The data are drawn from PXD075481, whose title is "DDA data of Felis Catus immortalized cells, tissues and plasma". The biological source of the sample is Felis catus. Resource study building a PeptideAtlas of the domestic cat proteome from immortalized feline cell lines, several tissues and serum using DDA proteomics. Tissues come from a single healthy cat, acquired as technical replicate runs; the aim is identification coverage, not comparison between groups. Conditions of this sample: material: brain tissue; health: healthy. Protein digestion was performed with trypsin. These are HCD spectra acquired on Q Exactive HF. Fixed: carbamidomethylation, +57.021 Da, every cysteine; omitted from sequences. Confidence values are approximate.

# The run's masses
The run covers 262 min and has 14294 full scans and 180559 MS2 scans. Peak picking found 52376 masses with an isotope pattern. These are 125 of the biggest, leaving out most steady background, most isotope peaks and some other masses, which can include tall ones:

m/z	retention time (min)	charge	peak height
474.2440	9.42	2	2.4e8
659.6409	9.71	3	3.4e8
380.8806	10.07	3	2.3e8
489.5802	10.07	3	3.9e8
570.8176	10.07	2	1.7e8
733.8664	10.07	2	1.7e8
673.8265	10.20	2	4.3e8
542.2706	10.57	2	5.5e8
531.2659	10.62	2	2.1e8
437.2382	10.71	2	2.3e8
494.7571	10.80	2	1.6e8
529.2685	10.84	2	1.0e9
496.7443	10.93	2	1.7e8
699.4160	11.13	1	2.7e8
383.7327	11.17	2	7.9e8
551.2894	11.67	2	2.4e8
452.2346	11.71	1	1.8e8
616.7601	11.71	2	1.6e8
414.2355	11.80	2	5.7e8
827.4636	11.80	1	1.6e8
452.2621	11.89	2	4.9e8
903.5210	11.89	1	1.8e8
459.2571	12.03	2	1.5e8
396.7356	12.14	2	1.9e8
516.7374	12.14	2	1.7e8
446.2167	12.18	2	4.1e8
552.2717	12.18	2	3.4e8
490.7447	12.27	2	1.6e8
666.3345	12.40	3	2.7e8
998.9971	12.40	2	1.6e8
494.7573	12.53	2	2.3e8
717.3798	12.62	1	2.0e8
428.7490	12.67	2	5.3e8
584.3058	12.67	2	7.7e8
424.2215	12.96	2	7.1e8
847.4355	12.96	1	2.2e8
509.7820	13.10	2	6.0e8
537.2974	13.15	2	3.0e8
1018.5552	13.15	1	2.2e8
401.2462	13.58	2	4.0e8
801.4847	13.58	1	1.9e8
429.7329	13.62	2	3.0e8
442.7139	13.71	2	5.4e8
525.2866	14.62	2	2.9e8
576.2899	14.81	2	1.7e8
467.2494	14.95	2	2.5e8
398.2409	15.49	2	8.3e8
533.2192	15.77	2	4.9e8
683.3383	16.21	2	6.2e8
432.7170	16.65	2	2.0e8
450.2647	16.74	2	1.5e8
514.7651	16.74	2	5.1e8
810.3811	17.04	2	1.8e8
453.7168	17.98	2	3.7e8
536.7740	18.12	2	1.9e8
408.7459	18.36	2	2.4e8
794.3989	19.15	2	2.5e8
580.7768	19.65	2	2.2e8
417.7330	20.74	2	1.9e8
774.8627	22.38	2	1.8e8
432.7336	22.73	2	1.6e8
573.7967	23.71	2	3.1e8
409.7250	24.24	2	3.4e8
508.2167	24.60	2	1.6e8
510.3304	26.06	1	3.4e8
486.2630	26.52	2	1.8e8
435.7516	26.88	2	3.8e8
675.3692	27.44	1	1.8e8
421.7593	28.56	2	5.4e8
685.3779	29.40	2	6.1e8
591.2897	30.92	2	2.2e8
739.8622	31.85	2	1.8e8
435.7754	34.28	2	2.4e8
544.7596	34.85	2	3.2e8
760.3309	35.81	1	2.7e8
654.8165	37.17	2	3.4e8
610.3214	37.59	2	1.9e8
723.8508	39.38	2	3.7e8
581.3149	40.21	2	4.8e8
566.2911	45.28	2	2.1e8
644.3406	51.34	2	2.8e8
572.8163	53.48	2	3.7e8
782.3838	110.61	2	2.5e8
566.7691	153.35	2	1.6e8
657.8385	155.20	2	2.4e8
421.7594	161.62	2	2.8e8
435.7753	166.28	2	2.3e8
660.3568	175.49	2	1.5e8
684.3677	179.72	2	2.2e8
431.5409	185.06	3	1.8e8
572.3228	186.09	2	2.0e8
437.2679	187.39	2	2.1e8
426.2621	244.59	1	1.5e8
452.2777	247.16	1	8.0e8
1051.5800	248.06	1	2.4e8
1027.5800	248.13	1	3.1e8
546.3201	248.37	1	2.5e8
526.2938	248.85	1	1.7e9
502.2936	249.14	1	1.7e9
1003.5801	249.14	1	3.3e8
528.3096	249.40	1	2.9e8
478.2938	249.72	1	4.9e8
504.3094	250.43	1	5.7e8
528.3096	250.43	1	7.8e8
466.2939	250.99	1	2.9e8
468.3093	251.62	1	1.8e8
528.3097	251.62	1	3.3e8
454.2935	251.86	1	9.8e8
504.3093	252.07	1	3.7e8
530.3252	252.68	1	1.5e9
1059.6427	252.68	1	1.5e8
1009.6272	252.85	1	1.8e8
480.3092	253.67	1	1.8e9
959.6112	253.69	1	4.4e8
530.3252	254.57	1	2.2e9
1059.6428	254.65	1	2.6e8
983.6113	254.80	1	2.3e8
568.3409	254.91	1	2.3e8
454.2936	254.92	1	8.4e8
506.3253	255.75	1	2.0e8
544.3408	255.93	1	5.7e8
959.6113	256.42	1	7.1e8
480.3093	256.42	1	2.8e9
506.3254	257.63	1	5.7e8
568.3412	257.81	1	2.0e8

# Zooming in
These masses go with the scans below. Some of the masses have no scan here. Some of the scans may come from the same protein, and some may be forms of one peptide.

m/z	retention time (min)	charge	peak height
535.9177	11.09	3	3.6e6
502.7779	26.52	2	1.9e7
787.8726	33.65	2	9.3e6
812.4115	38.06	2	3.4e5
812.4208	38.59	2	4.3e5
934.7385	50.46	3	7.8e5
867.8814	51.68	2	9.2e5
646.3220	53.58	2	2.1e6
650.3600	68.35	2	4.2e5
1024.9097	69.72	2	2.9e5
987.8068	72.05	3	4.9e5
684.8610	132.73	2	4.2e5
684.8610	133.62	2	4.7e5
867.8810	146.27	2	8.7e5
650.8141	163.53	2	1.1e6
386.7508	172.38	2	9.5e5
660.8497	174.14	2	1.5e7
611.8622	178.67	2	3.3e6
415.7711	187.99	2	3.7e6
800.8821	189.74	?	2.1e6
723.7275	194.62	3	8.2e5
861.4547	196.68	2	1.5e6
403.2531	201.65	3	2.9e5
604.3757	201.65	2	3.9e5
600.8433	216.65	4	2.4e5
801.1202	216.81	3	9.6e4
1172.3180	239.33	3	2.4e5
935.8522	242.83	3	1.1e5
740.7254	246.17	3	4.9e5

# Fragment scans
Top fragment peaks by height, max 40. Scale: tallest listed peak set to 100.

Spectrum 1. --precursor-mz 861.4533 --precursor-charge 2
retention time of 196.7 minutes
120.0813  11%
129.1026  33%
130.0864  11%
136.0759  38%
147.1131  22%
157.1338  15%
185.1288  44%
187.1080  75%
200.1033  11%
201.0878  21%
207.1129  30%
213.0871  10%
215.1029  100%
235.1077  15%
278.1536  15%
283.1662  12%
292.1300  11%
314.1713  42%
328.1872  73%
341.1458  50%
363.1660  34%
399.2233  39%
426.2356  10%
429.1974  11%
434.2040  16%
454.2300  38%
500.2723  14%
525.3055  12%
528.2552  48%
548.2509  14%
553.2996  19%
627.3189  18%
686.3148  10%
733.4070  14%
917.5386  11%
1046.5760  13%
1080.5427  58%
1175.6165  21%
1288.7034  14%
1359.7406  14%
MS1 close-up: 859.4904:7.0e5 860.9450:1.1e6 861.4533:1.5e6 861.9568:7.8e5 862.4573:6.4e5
Putative IDs: {"AYQALEEALSEEIKK": "99%"}
Protein: guanylate kinase (GUK1, A0ABI7ZRL9)
Peaks accounted for:
m/z 129.1026: y1-18
m/z 130.0864: y1-17
m/z 136.0759: immonium Y
m/z 147.1131: y1
m/z 207.1129: a2
m/z 235.1077: b2
m/z 314.1713: int ALE
m/z 363.1660: b3
m/z 434.2040: b4
m/z 500.2723: int EEIK
m/z 733.4070: y6
m/z 917.5386: y8
m/z 1046.5760: y9
m/z 1175.6165: y10
m/z 1288.7034: y11
m/z 1359.7406: y12

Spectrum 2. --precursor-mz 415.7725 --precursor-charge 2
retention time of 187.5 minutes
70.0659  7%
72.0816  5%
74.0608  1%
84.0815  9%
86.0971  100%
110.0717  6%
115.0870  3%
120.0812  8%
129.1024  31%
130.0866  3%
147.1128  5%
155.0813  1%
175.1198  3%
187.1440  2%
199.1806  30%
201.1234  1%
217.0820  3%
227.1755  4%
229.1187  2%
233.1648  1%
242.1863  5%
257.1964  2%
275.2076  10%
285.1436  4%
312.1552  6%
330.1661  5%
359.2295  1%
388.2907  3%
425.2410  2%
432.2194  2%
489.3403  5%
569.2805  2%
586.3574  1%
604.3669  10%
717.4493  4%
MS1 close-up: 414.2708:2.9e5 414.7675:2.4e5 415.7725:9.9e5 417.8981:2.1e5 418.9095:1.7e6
Putative IDs: {"LLDTLKK": "70%", "LIDTIKK": "30%"}
Protein: Syntaxin binding protein 1 (STXBP1, A0ABI8ALJ9)
Peaks accounted for, taking the likeliest candidate:
m/z 74.0608: immonium T
m/z 84.0815: immonium K-17
m/z 86.0971: immonium L/I
m/z 129.1024: y1-18
m/z 130.0866: y1-17
m/z 147.1128: y1
m/z 199.1806: a2
m/z 201.1234: int LD-28
m/z 217.0820: int DT
m/z 227.1755: b2
m/z 229.1187: int LD
m/z 242.1863: int LK
m/z 257.1964: y2-18
m/z 275.2076: y2
m/z 312.1552: int LDT-18
m/z 330.1661: int LDT
m/z 359.2295: y6^2
m/z 388.2907: y3
m/z 425.2410: b4-18
m/z 489.3403: y4
m/z 586.3574: y5-18
m/z 604.3669: y5
m/z 717.4493: y6

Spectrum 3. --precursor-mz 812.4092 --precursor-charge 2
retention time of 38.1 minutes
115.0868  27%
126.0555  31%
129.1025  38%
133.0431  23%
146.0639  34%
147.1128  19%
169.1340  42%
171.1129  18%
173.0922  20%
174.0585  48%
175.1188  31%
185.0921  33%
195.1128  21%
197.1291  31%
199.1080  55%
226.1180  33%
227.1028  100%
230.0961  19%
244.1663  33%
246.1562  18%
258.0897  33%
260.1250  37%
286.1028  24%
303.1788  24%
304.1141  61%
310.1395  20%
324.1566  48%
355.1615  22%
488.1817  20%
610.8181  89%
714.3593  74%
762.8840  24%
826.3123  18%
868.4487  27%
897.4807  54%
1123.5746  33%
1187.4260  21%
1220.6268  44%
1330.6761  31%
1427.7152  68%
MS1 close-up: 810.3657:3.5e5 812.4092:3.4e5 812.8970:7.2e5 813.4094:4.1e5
Putative IDs: {"TSDVPPEPLASPEQR as its M+1 isotope": "90%"}
Peaks accounted for:
m/z 175.1188: y1
m/z 286.1028: b3-18
m/z 303.1788: y2
m/z 304.1141: b3
m/z 324.1566: int PPE
m/z 355.1615: int PEQ
m/z 610.8181: y11^2
m/z 897.4807: y8
m/z 1123.5746: y10
m/z 1220.6268: y11

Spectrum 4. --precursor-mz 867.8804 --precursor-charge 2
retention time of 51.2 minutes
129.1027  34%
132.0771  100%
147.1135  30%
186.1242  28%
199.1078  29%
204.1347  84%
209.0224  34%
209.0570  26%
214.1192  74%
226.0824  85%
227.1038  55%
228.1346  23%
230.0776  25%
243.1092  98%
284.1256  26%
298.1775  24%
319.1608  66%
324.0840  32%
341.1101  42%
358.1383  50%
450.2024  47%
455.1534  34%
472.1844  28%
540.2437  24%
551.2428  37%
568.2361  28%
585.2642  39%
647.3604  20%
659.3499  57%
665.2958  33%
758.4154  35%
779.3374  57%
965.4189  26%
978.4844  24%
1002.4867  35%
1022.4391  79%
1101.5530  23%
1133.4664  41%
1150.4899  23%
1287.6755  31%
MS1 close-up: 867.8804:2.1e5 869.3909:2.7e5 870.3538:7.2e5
Putative IDs: {"NQDNLQGWNNTMDGK": "99%"}
Protein: UMP-CMP kinase (CMPK1, A0ABI7ZKT1)
Peaks accounted for:
m/z 129.1027: y1-18
m/z 147.1135: y1
m/z 186.1242: y2-18
m/z 204.1347: y2
m/z 226.0824: b2-17
m/z 228.1346: int NL
m/z 230.0776: int DN
m/z 243.1092: b2
m/z 319.1608: y3
m/z 341.1101: b3-17
m/z 358.1383: b3
m/z 450.2024: y4
m/z 455.1534: b4-17
m/z 472.1844: b4
m/z 568.2361: b5-17
m/z 585.2642: b5
m/z 665.2958: y6
m/z 779.3374: y7
m/z 965.4189: y8
m/z 1022.4391: y9
m/z 1133.4664: y10-17
m/z 1150.4899: y10

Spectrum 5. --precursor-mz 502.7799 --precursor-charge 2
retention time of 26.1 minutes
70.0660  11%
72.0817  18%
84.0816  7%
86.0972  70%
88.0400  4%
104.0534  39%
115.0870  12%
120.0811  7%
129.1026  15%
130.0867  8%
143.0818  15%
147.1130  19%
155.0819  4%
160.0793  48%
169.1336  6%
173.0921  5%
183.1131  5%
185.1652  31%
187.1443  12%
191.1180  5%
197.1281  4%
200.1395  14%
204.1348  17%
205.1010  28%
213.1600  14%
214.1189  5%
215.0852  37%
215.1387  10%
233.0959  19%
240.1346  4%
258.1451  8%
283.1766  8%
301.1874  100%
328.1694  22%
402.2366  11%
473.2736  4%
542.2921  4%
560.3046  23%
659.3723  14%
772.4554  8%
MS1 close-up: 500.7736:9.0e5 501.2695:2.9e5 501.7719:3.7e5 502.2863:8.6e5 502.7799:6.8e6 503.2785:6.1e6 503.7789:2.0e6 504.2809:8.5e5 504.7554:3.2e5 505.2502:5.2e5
Putative IDs: {"MTLVSATPGK": "99%"}
Protein: Thioesterase domain-containing protein (ACOT13, A0ABI7ZDU6)
Peaks accounted for:
m/z 70.0660: immonium P
m/z 72.0817: immonium V
m/z 84.0816: immonium K-17
m/z 86.0972: immonium L/I
m/z 104.0534: immonium M
m/z 129.1026: y1-18
m/z 130.0867: y1-17
m/z 147.1130: y1
m/z 155.0819: int PG
m/z 173.0921: int AT
m/z 185.1652: int LV-28
m/z 187.1443: int TL-28
m/z 197.1281: int TL-18
m/z 204.1348: y2
m/z 205.1010: a2
m/z 213.1600: int LV
m/z 215.0852: b2-18
m/z 215.1387: int TL
m/z 233.0959: b2
m/z 240.1346: int VSA-18
m/z 258.1451: int VSA
m/z 283.1766: y3-18
m/z 301.1874: y3
m/z 328.1694: b3-18
m/z 402.2366: y4
m/z 473.2736: y5
m/z 542.2921: y6-18
m/z 560.3046: y6
m/z 659.3723: y7
m/z 772.4554: y8

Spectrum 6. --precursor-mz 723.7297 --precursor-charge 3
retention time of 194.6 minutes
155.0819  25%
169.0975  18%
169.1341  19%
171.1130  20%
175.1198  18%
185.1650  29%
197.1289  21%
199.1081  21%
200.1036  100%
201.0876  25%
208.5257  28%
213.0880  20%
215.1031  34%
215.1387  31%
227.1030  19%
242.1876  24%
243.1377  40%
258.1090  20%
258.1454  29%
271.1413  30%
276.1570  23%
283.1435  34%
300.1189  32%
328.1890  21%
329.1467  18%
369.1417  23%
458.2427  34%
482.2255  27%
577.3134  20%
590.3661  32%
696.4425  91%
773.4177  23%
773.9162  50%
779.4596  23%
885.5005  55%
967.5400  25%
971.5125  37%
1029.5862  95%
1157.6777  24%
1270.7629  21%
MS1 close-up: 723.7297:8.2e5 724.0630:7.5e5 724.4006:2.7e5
Putative IDs: {"AAGAEPDSSILKPELLSTIEK": "90%"}
Protein: UBX domain-containing protein (UBXN6, A0ABI8AR73)
Peaks accounted for:
m/z 200.1036: b3
m/z 258.1090: int GAE
m/z 258.1454: y2-18
m/z 271.1413: b4
m/z 276.1570: y2
m/z 300.1189: int PDS
m/z 329.1467: int AGAE
m/z 779.4596: y14^2
m/z 885.5005: y16^2
m/z 1029.5862: y9
m/z 1157.6777: y10
m/z 1270.7629: y11

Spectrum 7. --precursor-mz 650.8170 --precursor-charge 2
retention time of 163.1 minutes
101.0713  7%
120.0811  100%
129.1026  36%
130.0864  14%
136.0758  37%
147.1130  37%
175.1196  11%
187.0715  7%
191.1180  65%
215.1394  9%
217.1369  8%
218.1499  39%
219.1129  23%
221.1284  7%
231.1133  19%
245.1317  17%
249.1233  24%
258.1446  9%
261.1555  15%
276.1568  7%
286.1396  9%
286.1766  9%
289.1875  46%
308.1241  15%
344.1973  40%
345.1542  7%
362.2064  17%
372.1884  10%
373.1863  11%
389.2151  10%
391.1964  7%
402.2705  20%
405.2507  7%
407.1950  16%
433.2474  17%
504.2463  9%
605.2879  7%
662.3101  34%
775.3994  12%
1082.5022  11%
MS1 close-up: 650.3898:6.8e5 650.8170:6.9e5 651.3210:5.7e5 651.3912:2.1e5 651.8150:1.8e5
Putative IDs: {"AFSGYLGTDQNK": "99%"}
Protein: S-formylglutathione hydrolase (ESD, A0ABI7ZFB1)
Peaks accounted for:
m/z 101.0713: immonium Q
m/z 120.0811: immonium F
m/z 129.1026: y1-18
m/z 130.0864: y1-17
m/z 136.0758: immonium Y
m/z 147.1130: y1
m/z 191.1180: a2
m/z 219.1129: b2
m/z 261.1555: y2
m/z 308.1241: int SGY
m/z 345.1542: b4-18
m/z 372.1884: y3-17
m/z 389.2151: y3
m/z 391.1964: int GYLG
m/z 504.2463: y4
m/z 605.2879: y5
m/z 662.3101: y6
m/z 775.3994: y7
m/z 1082.5022: y10

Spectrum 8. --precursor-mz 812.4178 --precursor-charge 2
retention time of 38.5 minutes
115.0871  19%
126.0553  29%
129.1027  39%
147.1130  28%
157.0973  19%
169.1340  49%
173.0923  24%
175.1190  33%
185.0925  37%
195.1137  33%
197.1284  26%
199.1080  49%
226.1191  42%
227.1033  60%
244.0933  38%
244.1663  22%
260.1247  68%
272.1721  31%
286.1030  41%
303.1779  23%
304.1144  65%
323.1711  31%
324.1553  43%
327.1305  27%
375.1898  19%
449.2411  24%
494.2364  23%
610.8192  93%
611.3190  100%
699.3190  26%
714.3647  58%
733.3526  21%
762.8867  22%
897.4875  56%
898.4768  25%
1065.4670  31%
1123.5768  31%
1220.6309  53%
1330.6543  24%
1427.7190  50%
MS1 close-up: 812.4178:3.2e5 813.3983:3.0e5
Putative IDs: {"VPPPSSVVAVNSDEAR": "90%"}
Protein: Arf-GAP with coiled-coil, ANK repeat and PH domain-containing protein (ACAP2, A0ABI7Z269)
Peaks accounted for:
m/z 169.1340: a2
m/z 175.1190: y1
m/z 197.1284: b2
m/z 714.3647: y14^2
m/z 762.8867: y15^2
m/z 1330.6543: y13
m/z 1427.7190: y14

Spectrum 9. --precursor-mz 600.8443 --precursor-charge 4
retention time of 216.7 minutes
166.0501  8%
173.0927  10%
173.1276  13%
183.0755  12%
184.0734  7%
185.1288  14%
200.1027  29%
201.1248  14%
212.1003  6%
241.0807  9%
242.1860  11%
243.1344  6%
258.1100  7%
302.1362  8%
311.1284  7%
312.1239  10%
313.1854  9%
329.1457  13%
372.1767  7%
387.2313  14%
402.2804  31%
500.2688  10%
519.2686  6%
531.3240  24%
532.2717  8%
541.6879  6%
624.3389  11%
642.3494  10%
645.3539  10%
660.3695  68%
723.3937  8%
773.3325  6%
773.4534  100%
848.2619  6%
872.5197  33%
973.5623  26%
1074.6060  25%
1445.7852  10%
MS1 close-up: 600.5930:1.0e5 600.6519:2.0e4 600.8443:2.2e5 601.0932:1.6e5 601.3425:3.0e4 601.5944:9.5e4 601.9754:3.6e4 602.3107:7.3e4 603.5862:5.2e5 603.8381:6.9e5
Putative IDs: {"IAQEATVLKEELTTVLEEVRK as its M+1 isotope": "99%"}
Protein: Catenin alpha 3 (CTNNA3, A0ABI7Z0L0)
Peaks accounted for:
m/z 173.0927: int AT
m/z 173.1276: int TV-28
m/z 185.1288: b2
m/z 200.1027: int AQ
m/z 201.1248: int TV
m/z 242.1860: int LK
m/z 243.1344: int EL
m/z 258.1100: int QE
m/z 302.1362: int EAT
m/z 313.1854: b3
m/z 329.1457: int AQE
m/z 372.1767: int EEL
m/z 387.2313: y6^2
m/z 402.2804: y3
m/z 500.2688: int LKEE
m/z 531.3240: y4
m/z 642.3494: y5-18
m/z 660.3695: y5
m/z 723.3937: y12^2
m/z 773.4534: y6
m/z 872.5197: y7
m/z 973.5623: y8
m/z 1074.6060: y9
m/z 1445.7852: y12

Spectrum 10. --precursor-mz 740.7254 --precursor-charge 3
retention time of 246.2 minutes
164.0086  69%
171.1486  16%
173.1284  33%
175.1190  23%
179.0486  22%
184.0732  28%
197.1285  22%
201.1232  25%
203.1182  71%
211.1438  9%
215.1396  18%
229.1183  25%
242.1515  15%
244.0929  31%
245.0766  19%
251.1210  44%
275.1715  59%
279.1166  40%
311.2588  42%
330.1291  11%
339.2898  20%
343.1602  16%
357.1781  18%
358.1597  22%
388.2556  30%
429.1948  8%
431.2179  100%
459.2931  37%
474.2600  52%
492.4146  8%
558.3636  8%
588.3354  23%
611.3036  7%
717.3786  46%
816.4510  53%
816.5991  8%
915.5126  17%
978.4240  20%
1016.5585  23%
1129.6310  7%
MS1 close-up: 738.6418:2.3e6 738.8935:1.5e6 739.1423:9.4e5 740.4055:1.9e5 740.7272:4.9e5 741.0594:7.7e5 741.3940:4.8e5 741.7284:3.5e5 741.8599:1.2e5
Putative IDs: {"FMVDQLDEILTVVEEAIGAK": "99%"}
Protein: Ethanolamine-phosphate phospho-lyase (ETNPPL, A0ABI7YYQ4)
Peaks accounted for:
m/z 201.1232: y2-17
m/z 242.1515: int AIG
m/z 251.1210: a2
m/z 275.1715: y3
m/z 279.1166: b2
m/z 330.1291: int EEA
m/z 343.1602: int VDQ
m/z 357.1781: int DQL
m/z 358.1597: int LDE
m/z 388.2556: y4
m/z 429.1948: int VEEA
m/z 459.2931: y5
m/z 588.3354: y6
m/z 717.3786: y7
m/z 816.4510: y8
m/z 915.5126: y9
m/z 978.4240: b8
m/z 1016.5585: y10

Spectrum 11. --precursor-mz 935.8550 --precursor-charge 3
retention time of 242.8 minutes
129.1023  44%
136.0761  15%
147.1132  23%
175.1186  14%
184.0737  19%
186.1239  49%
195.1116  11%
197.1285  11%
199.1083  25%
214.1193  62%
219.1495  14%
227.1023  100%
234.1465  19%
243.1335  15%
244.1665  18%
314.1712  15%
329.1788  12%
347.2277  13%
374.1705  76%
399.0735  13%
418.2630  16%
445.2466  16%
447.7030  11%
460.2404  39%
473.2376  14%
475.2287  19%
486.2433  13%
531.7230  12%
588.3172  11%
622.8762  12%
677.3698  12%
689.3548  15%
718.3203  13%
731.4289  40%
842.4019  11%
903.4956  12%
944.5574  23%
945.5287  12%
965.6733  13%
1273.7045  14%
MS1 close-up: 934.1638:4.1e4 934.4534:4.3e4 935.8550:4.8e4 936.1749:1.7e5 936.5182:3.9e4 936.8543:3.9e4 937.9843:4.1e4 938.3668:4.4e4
Putative IDs: {"NVNFLTSTAIPEFVTQVNVALEALSK": "90%"}
Protein: Catenin alpha 3 (CTNNA3, A0ABI7Z0L0)
Peaks accounted for:
m/z 129.1023: y1-18
m/z 147.1132: y1
m/z 186.1239: a2
m/z 214.1193: b2
m/z 234.1465: y2
m/z 314.1712: int ALE
m/z 347.2277: y3
m/z 374.1705: int PEF
m/z 418.2630: y4
m/z 473.2376: int PEFV
m/z 475.2287: b4
m/z 588.3172: b5
m/z 689.3548: b6
m/z 731.4289: y7
m/z 944.5574: y9

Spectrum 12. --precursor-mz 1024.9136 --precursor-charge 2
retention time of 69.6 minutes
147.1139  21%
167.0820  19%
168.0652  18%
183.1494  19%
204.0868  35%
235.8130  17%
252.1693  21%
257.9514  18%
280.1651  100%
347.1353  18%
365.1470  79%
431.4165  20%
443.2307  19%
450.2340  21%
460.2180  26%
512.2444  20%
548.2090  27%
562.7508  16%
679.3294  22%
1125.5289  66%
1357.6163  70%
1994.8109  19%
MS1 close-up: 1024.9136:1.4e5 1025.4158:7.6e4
Putative IDs: not identified

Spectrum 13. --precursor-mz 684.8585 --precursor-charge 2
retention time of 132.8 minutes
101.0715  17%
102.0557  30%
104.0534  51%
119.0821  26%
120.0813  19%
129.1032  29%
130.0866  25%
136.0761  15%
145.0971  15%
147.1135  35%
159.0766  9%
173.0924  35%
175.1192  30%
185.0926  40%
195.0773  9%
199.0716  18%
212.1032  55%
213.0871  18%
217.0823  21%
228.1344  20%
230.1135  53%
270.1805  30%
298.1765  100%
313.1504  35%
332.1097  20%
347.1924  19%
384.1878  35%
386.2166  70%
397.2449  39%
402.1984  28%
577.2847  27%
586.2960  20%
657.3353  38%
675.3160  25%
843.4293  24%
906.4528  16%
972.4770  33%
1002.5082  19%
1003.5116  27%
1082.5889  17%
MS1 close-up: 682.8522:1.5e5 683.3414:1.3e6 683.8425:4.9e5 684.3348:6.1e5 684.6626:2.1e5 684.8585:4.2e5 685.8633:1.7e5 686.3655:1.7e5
Putative IDs: {"[Acetyl]-AALVESVAAEPGGR": "99%"}
Protein: 2-(3-amino-3-carboxypropyl)histidine synthase subunit 1 (DPH1, A0ABI8AIZ0)
Peaks accounted for:
m/z 102.0557: immonium E
m/z 175.1192: y1
m/z 185.0926: b2
m/z 212.1032: int PGG
m/z 270.1805: a3
m/z 298.1765: b3
m/z 386.2166: y4
m/z 397.2449: b4
m/z 586.2960: y6
m/z 657.3353: y7
m/z 843.4293: y9
m/z 972.4770: y10
Another precursor seems to contribute: TQTAIASEDMPNTLTEAEK/3 at m/z 683.99, with y1 147.1135, b2 230.1135, y3 347.1924, b4 402.1984, y5 577.2847, y9 1002.5082

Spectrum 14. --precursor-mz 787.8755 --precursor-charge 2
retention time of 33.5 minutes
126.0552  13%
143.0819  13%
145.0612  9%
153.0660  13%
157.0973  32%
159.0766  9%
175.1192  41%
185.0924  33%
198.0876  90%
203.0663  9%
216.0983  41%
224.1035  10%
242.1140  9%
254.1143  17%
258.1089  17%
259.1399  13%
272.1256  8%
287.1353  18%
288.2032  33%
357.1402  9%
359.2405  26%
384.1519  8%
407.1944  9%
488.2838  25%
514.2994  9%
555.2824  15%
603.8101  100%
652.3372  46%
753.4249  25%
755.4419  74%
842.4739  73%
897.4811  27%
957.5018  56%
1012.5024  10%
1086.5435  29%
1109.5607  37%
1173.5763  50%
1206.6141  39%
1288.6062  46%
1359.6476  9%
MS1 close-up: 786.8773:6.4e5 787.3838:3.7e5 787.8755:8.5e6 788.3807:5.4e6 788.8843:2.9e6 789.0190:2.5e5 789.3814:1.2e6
Putative IDs: {"GSAADSEDSPAVEAIR": "99%"}
Protein: Delta-aminolevulinic acid dehydratase (ALAD, A0ABI7XYL0)
Peaks accounted for:
m/z 143.0819: int AA
m/z 145.0612: b2
m/z 157.0973: int SP-28
m/z 159.0766: int SA
m/z 175.1192: y1
m/z 185.0924: int SP
m/z 198.0876: b3-18
m/z 203.0663: int DS
m/z 216.0983: b3
m/z 258.1089: int AAD
m/z 259.1399: a4
m/z 287.1353: b4
m/z 288.2032: y2
m/z 359.2405: y3
m/z 384.1519: b5-18
m/z 488.2838: y4
m/z 755.4419: y7
m/z 842.4739: y8
m/z 957.5018: y9
m/z 1086.5435: y10
m/z 1173.5763: y11
m/z 1288.6062: y12
m/z 1359.6476: y13

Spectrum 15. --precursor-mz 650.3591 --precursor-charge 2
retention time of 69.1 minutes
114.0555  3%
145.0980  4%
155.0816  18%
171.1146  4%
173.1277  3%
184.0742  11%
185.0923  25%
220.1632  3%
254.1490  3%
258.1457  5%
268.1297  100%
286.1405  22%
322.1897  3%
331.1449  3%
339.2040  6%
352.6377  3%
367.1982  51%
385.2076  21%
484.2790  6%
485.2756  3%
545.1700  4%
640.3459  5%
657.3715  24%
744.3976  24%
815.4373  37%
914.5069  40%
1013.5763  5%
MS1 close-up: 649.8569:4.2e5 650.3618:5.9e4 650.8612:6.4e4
Putative IDs: unknown

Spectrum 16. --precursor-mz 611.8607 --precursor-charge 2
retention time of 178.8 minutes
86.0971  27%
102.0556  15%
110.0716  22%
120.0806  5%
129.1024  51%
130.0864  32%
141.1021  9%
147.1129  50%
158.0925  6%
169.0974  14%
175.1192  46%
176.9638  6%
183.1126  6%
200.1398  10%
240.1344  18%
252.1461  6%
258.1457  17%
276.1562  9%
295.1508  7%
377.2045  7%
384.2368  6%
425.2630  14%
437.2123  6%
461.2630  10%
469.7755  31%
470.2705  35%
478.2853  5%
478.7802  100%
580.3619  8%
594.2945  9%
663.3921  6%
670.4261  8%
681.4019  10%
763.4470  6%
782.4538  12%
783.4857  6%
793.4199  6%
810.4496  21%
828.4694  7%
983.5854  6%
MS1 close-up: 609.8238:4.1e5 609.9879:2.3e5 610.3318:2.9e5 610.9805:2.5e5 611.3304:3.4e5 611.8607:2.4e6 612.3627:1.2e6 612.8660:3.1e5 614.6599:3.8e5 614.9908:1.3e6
Putative IDs: {"APAAEILLTPAR": "65%"}
Protein: Integral membrane protein 2C (ITM2C, A0ABI7ZMB8), if the peptide is right
Peaks accounted for:
m/z 86.0971: immonium L/I
m/z 102.0556: immonium E
m/z 141.1021: a2
m/z 158.0925: y1-17
m/z 169.0974: b2
m/z 175.1192: y1
m/z 240.1344: b3
m/z 670.4261: y6
m/z 983.5854: y9

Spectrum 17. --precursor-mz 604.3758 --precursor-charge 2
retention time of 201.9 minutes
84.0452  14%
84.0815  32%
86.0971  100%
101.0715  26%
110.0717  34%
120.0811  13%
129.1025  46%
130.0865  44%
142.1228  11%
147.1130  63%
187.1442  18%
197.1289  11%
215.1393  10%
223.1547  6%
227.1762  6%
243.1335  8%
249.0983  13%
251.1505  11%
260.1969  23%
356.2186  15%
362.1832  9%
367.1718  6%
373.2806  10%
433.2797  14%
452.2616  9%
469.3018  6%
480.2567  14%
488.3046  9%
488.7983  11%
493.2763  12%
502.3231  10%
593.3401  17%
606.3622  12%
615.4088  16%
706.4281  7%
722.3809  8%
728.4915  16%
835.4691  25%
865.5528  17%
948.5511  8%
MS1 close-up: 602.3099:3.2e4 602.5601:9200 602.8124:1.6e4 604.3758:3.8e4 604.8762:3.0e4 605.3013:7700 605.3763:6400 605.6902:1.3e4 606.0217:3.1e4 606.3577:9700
Putative IDs: {"LTQHLLELLK": "99%"}
Protein: Thioesterase domain-containing protein (ACOT13, A0ABI7ZDU6)
Peaks accounted for:
m/z 84.0452: immonium E-18
m/z 84.0815: immonium K-17
m/z 86.0971: immonium L/I
m/z 101.0715: immonium Q
m/z 110.0717: immonium H
m/z 129.1025: y1-18
m/z 130.0865: y1-17
m/z 147.1130: y1
m/z 187.1442: a2
m/z 197.1289: b2-18
m/z 215.1393: b2
m/z 223.1547: int HL-28
m/z 227.1762: int LL
m/z 243.1335: int LE
m/z 251.1505: int HL
m/z 260.1969: y2
m/z 356.2186: int LLE
m/z 367.1718: int TQH
m/z 373.2806: y3
m/z 433.2797: y7^2
m/z 452.2616: a4
m/z 469.3018: int LLEL
m/z 480.2567: b4
m/z 488.3046: y8-18^2
m/z 488.7983: y8-17^2
m/z 493.2763: int HLLE
m/z 502.3231: y4
m/z 593.3401: b5
m/z 615.4088: y5
m/z 706.4281: b6
m/z 728.4915: y6
m/z 835.4691: b7
m/z 865.5528: y7
m/z 948.5511: b8

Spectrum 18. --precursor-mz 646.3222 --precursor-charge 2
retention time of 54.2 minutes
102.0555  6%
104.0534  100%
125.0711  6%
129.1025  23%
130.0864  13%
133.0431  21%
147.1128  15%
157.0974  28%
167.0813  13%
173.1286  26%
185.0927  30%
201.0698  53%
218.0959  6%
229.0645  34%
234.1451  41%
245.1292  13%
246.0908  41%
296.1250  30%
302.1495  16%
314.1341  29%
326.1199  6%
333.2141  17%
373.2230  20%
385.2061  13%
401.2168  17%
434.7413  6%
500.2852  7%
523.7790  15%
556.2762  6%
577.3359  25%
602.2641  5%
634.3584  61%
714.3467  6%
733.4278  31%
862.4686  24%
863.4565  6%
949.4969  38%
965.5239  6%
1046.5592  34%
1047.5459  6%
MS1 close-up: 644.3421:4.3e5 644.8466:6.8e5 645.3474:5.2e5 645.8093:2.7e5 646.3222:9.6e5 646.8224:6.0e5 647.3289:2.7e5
Putative IDs: {"MNPSEVGPFVSK": "99%"}
Protein: AU RNA binding methylglutaconyl-CoA hydratase (AUH, A0ABI7WWN2)
Peaks accounted for:
m/z 102.0555: immonium E
m/z 104.0534: immonium M
m/z 129.1025: y1-18
m/z 130.0864: y1-17
m/z 147.1128: y1
m/z 157.0974: int VG
m/z 167.0813: int PS-18
m/z 185.0927: int PS
m/z 218.0959: a2
m/z 229.0645: b2-17
m/z 234.1451: y2
m/z 245.1292: int PF
m/z 246.0908: b2
m/z 296.1250: int PSE-18
m/z 302.1495: int GPF
m/z 314.1341: int PSE
m/z 326.1199: b3-17
m/z 333.2141: y3
m/z 401.2168: int VGPF
m/z 523.7790: y10^2
m/z 577.3359: y5
m/z 634.3584: y6
m/z 733.4278: y7
m/z 862.4686: y8
m/z 949.4969: y9
m/z 1046.5592: y10

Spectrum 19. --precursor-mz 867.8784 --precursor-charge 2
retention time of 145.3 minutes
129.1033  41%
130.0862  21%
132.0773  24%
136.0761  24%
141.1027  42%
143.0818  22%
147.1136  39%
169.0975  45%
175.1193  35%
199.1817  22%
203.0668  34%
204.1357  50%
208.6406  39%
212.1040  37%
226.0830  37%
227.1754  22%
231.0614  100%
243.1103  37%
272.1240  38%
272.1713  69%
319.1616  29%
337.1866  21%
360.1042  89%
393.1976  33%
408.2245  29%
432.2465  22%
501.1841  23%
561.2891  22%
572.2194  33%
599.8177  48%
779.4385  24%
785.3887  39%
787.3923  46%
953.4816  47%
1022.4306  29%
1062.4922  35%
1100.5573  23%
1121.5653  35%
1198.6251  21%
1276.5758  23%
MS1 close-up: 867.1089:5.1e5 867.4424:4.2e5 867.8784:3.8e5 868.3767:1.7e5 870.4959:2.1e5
The same precursor as scan 4, but 94 min later. Recurring here: scan 4's b2, y1, y2, y3 and y9.
Putative IDs: {"NQDNLQGWNNTMDGK": "90%"}
Protein: UMP-CMP kinase (CMPK1, A0ABI7ZKT1)
Peaks accounted for:
m/z 129.1033: y1-18
m/z 130.0862: y1-17
m/z 147.1136: y1
m/z 204.1357: y2
m/z 226.0830: b2-17
m/z 243.1103: b2
m/z 319.1616: y3
m/z 1022.4306: y9

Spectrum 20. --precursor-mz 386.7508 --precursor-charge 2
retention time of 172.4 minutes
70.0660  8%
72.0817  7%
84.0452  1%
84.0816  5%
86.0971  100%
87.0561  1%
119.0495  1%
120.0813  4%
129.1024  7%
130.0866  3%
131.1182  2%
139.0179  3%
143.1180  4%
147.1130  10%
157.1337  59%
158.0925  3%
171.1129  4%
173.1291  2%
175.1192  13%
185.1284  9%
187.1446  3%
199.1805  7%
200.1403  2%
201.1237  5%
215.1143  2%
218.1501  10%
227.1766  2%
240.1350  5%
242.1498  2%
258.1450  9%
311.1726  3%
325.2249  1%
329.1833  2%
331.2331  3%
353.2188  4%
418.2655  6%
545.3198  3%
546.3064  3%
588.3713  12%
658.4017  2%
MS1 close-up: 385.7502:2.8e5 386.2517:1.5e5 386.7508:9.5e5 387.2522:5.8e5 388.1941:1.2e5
Putative IDs: {"AIGISLAK": "95%", "ALGISLAK": "5%"}
Protein: AU RNA binding methylglutaconyl-CoA hydratase (AUH, A0ABI7WWN2)
Peaks accounted for, taking the likeliest candidate:
m/z 84.0816: immonium K-17
m/z 86.0971: immonium L/I
m/z 129.1024: y1-18
m/z 130.0866: y1-17
m/z 143.1180: int IG-28
m/z 147.1130: y1
m/z 157.1337: a2
m/z 171.1129: int IG
m/z 185.1284: b2
m/z 200.1403: y2-18
m/z 201.1237: y2-17
m/z 218.1501: y2
m/z 240.1350: int GIS-18
m/z 242.1498: b3
m/z 258.1450: int GIS
m/z 331.2331: y3
m/z 418.2655: y4
m/z 588.3713: y6

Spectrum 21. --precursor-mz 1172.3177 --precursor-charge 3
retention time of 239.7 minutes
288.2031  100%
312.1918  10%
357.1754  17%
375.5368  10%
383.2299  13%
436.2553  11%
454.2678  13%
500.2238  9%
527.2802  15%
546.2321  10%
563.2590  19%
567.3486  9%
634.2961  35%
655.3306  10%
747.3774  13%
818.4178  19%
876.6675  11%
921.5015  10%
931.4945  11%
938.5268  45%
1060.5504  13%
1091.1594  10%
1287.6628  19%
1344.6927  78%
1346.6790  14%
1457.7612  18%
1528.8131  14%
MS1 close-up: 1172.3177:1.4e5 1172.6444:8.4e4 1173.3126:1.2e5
Putative IDs: {"AVINEIANLPVPTIAAIDGLALGGGLELALACDIR as its M+1 isotope": "90%"}
Protein: AU RNA binding methylglutaconyl-CoA hydratase (AUH, A0ABI7WWN2)
Peaks accounted for:
m/z 288.2031: y2
m/z 312.1918: int PTI
m/z 357.1754: int INE
m/z 383.2299: int PTIA
m/z 454.2678: int PTIAA
m/z 527.2802: b5
m/z 546.2321: y4-17
m/z 563.2590: y4
m/z 567.3486: int PTIAAI
m/z 634.2961: y5
m/z 747.3774: y6
m/z 818.4178: y7
m/z 921.5015: b9-17
m/z 931.4945: y8
m/z 938.5268: b9
m/z 1060.5504: y9
m/z 1287.6628: y12
m/z 1344.6927: y13
m/z 1457.7612: y14
m/z 1528.8131: y15

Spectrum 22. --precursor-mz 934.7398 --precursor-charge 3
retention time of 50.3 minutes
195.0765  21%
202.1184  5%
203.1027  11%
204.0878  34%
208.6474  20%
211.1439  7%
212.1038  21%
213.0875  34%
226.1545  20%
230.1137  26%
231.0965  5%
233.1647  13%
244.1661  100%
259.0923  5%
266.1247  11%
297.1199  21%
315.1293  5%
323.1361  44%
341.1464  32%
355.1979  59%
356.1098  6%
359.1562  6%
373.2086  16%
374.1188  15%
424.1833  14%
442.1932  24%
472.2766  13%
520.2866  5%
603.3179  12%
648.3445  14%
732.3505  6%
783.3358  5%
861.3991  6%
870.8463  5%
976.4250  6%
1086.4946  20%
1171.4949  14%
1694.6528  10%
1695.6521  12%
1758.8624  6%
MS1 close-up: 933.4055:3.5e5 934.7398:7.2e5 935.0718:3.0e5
Putative IDs: unknown

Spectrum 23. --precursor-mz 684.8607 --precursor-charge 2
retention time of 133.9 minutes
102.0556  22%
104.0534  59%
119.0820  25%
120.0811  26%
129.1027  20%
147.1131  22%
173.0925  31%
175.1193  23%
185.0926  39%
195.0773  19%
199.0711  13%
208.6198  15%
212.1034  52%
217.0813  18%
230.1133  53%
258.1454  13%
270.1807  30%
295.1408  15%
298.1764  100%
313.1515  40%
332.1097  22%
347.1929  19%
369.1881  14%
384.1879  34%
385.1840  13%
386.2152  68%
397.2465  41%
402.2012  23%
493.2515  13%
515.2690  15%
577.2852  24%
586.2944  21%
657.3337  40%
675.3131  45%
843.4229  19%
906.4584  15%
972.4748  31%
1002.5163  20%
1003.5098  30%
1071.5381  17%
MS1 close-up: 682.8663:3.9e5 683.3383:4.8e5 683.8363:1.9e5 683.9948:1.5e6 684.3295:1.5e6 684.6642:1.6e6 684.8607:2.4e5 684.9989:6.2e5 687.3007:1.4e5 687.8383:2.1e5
Same precursor as scan 13. Shared peaks include scan 13's b2, b3, b4, y1, y4, y6, y7 and y10.
Putative IDs: {"[Acetyl]-AALVESVAAEPGGR": "99%"}
Protein: 2-(3-amino-3-carboxypropyl)histidine synthase subunit 1 (DPH1, A0ABI8AIZ0)
Peaks accounted for:
m/z 102.0556: immonium E
m/z 175.1193: y1
m/z 185.0926: b2
m/z 212.1034: int PGG
m/z 258.1454: int SVA
m/z 270.1807: a3
m/z 298.1764: b3
m/z 369.1881: y4-17
m/z 386.2152: y4
m/z 397.2465: b4
m/z 586.2944: y6
m/z 657.3337: y7
m/z 972.4748: y10
m/z 1071.5381: y11
Another precursor seems to contribute: TQTAIASEDMPNTLTEAEK/3 at m/z 684.00, with y1 147.1131, b2 230.1133, y3 347.1929, b4 402.2012, y5 577.2852, y9 1002.5163

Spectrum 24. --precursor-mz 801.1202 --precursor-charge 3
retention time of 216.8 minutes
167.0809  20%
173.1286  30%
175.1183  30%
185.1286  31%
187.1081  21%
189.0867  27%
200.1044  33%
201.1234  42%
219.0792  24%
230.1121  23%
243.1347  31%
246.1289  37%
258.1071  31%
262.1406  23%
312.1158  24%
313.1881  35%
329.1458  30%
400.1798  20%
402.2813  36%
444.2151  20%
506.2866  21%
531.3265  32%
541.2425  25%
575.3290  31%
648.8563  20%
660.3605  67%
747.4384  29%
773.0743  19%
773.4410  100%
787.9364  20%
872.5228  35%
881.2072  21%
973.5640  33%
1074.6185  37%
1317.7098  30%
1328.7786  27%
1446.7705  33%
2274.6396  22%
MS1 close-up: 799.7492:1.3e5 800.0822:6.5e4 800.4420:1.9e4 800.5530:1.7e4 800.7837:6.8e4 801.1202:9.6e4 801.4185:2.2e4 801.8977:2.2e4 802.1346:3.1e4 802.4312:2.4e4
Putative IDs: {"IAQEATVLKEELTTVLEEVRK as its M+2 isotope": "90%"}
Protein: Catenin alpha 3 (CTNNA3, A0ABI7Z0L0)
Peaks accounted for:
m/z 185.1286: b2
m/z 313.1881: b3
m/z 329.1458: int AQE
m/z 400.1798: int AQEA
m/z 402.2813: y3
m/z 531.3265: y4
m/z 660.3605: y5
m/z 773.4410: y6
m/z 872.5228: y7
m/z 973.5640: y8
m/z 1074.6185: y9

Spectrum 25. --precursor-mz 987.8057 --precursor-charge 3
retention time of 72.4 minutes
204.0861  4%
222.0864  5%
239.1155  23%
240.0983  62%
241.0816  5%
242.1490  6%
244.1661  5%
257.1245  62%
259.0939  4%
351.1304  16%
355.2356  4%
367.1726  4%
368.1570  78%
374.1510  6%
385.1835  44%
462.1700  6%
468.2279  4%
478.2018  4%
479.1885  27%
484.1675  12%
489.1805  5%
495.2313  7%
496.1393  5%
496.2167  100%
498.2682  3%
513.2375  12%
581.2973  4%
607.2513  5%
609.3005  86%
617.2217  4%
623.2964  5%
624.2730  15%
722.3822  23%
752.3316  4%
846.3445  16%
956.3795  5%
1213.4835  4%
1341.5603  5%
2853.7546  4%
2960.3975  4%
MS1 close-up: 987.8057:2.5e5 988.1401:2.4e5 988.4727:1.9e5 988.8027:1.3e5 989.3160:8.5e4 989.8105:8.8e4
Putative IDs: none found

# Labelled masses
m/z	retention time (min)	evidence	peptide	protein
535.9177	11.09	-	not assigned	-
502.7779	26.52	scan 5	MTLVSATPGK	ACOT13
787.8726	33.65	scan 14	GSAADSEDSPAVEAIR	ALAD
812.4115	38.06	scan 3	TSDVPPEPLASPEQR as its M+1 isotope	-
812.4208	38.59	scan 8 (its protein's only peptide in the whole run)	VPPPSSVVAVNSDEAR	ACAP2 (rests on one peptide)
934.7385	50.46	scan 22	not assigned	-
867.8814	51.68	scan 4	NQDNLQGWNNTMDGK	CMPK1
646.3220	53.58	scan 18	MNPSEVGPFVSK	AUH
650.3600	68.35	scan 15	not assigned	-
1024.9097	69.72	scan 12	not assigned	-
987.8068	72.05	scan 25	not assigned	-
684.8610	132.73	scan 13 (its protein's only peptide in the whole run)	[Acetyl]-AALVESVAAEPGGR	DPH1 (rests on one peptide)
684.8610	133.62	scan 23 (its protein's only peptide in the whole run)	[Acetyl]-AALVESVAAEPGGR	DPH1 (rests on one peptide)
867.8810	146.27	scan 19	NQDNLQGWNNTMDGK	CMPK1
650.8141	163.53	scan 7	AFSGYLGTDQNK	ESD
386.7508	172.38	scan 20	AIGISLAK	AUH
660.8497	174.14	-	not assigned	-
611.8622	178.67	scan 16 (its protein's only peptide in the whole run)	APAAEILLTPAR (uncertain)	ITM2C, if the peptide is right (rests on one peptide)
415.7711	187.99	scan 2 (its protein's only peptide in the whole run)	LLDTLKK (I or L uncertain)	STXBP1 (rests on one peptide)
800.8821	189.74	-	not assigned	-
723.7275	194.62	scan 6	AAGAEPDSSILKPELLSTIEK	UBXN6
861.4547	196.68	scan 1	AYQALEEALSEEIKK	GUK1
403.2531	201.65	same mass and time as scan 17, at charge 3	LTQHLLELLK	ACOT13
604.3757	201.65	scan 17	LTQHLLELLK	ACOT13
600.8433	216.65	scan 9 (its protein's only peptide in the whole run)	IAQEATVLKEELTTVLEEVRK as its M+1 isotope	CTNNA3 (rests on one peptide)
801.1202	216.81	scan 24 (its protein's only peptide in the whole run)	IAQEATVLKEELTTVLEEVRK as its M+2 isotope	CTNNA3 (rests on one peptide)
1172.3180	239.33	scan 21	AVINEIANLPVPTIAAIDGLALGGGLELALACDIR as its M+1 isotope	AUH
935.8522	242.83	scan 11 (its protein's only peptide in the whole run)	NVNFLTSTAIPEFVTQVNVALEALSK	CTNNA3 (rests on one peptide)
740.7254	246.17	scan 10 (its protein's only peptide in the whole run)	FMVDQLDEILTVVEEAIGAK	ETNPPL (rests on one peptide)

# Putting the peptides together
- Scans 5 and 17: 2 peptides of Thioesterase domain-containing protein (ACOT13, A0ABI7ZDU6). These scans cover residues 4-13 and 28-37 of its 145 residues.
- Scans 9, 11 and 24: 2 peptides of Catenin alpha 3 (CTNNA3, A0ABI7Z0L0). These scans cover residues 76-96 and 570-595 of its 895 residues.
- Scans 18, 20 and 21: 3 peptides of AU RNA binding methylglutaconyl-CoA hydratase (AUH, A0ABI7WWN2). These scans cover residues 149-160, 163-197 and 227-234 of its 538 residues.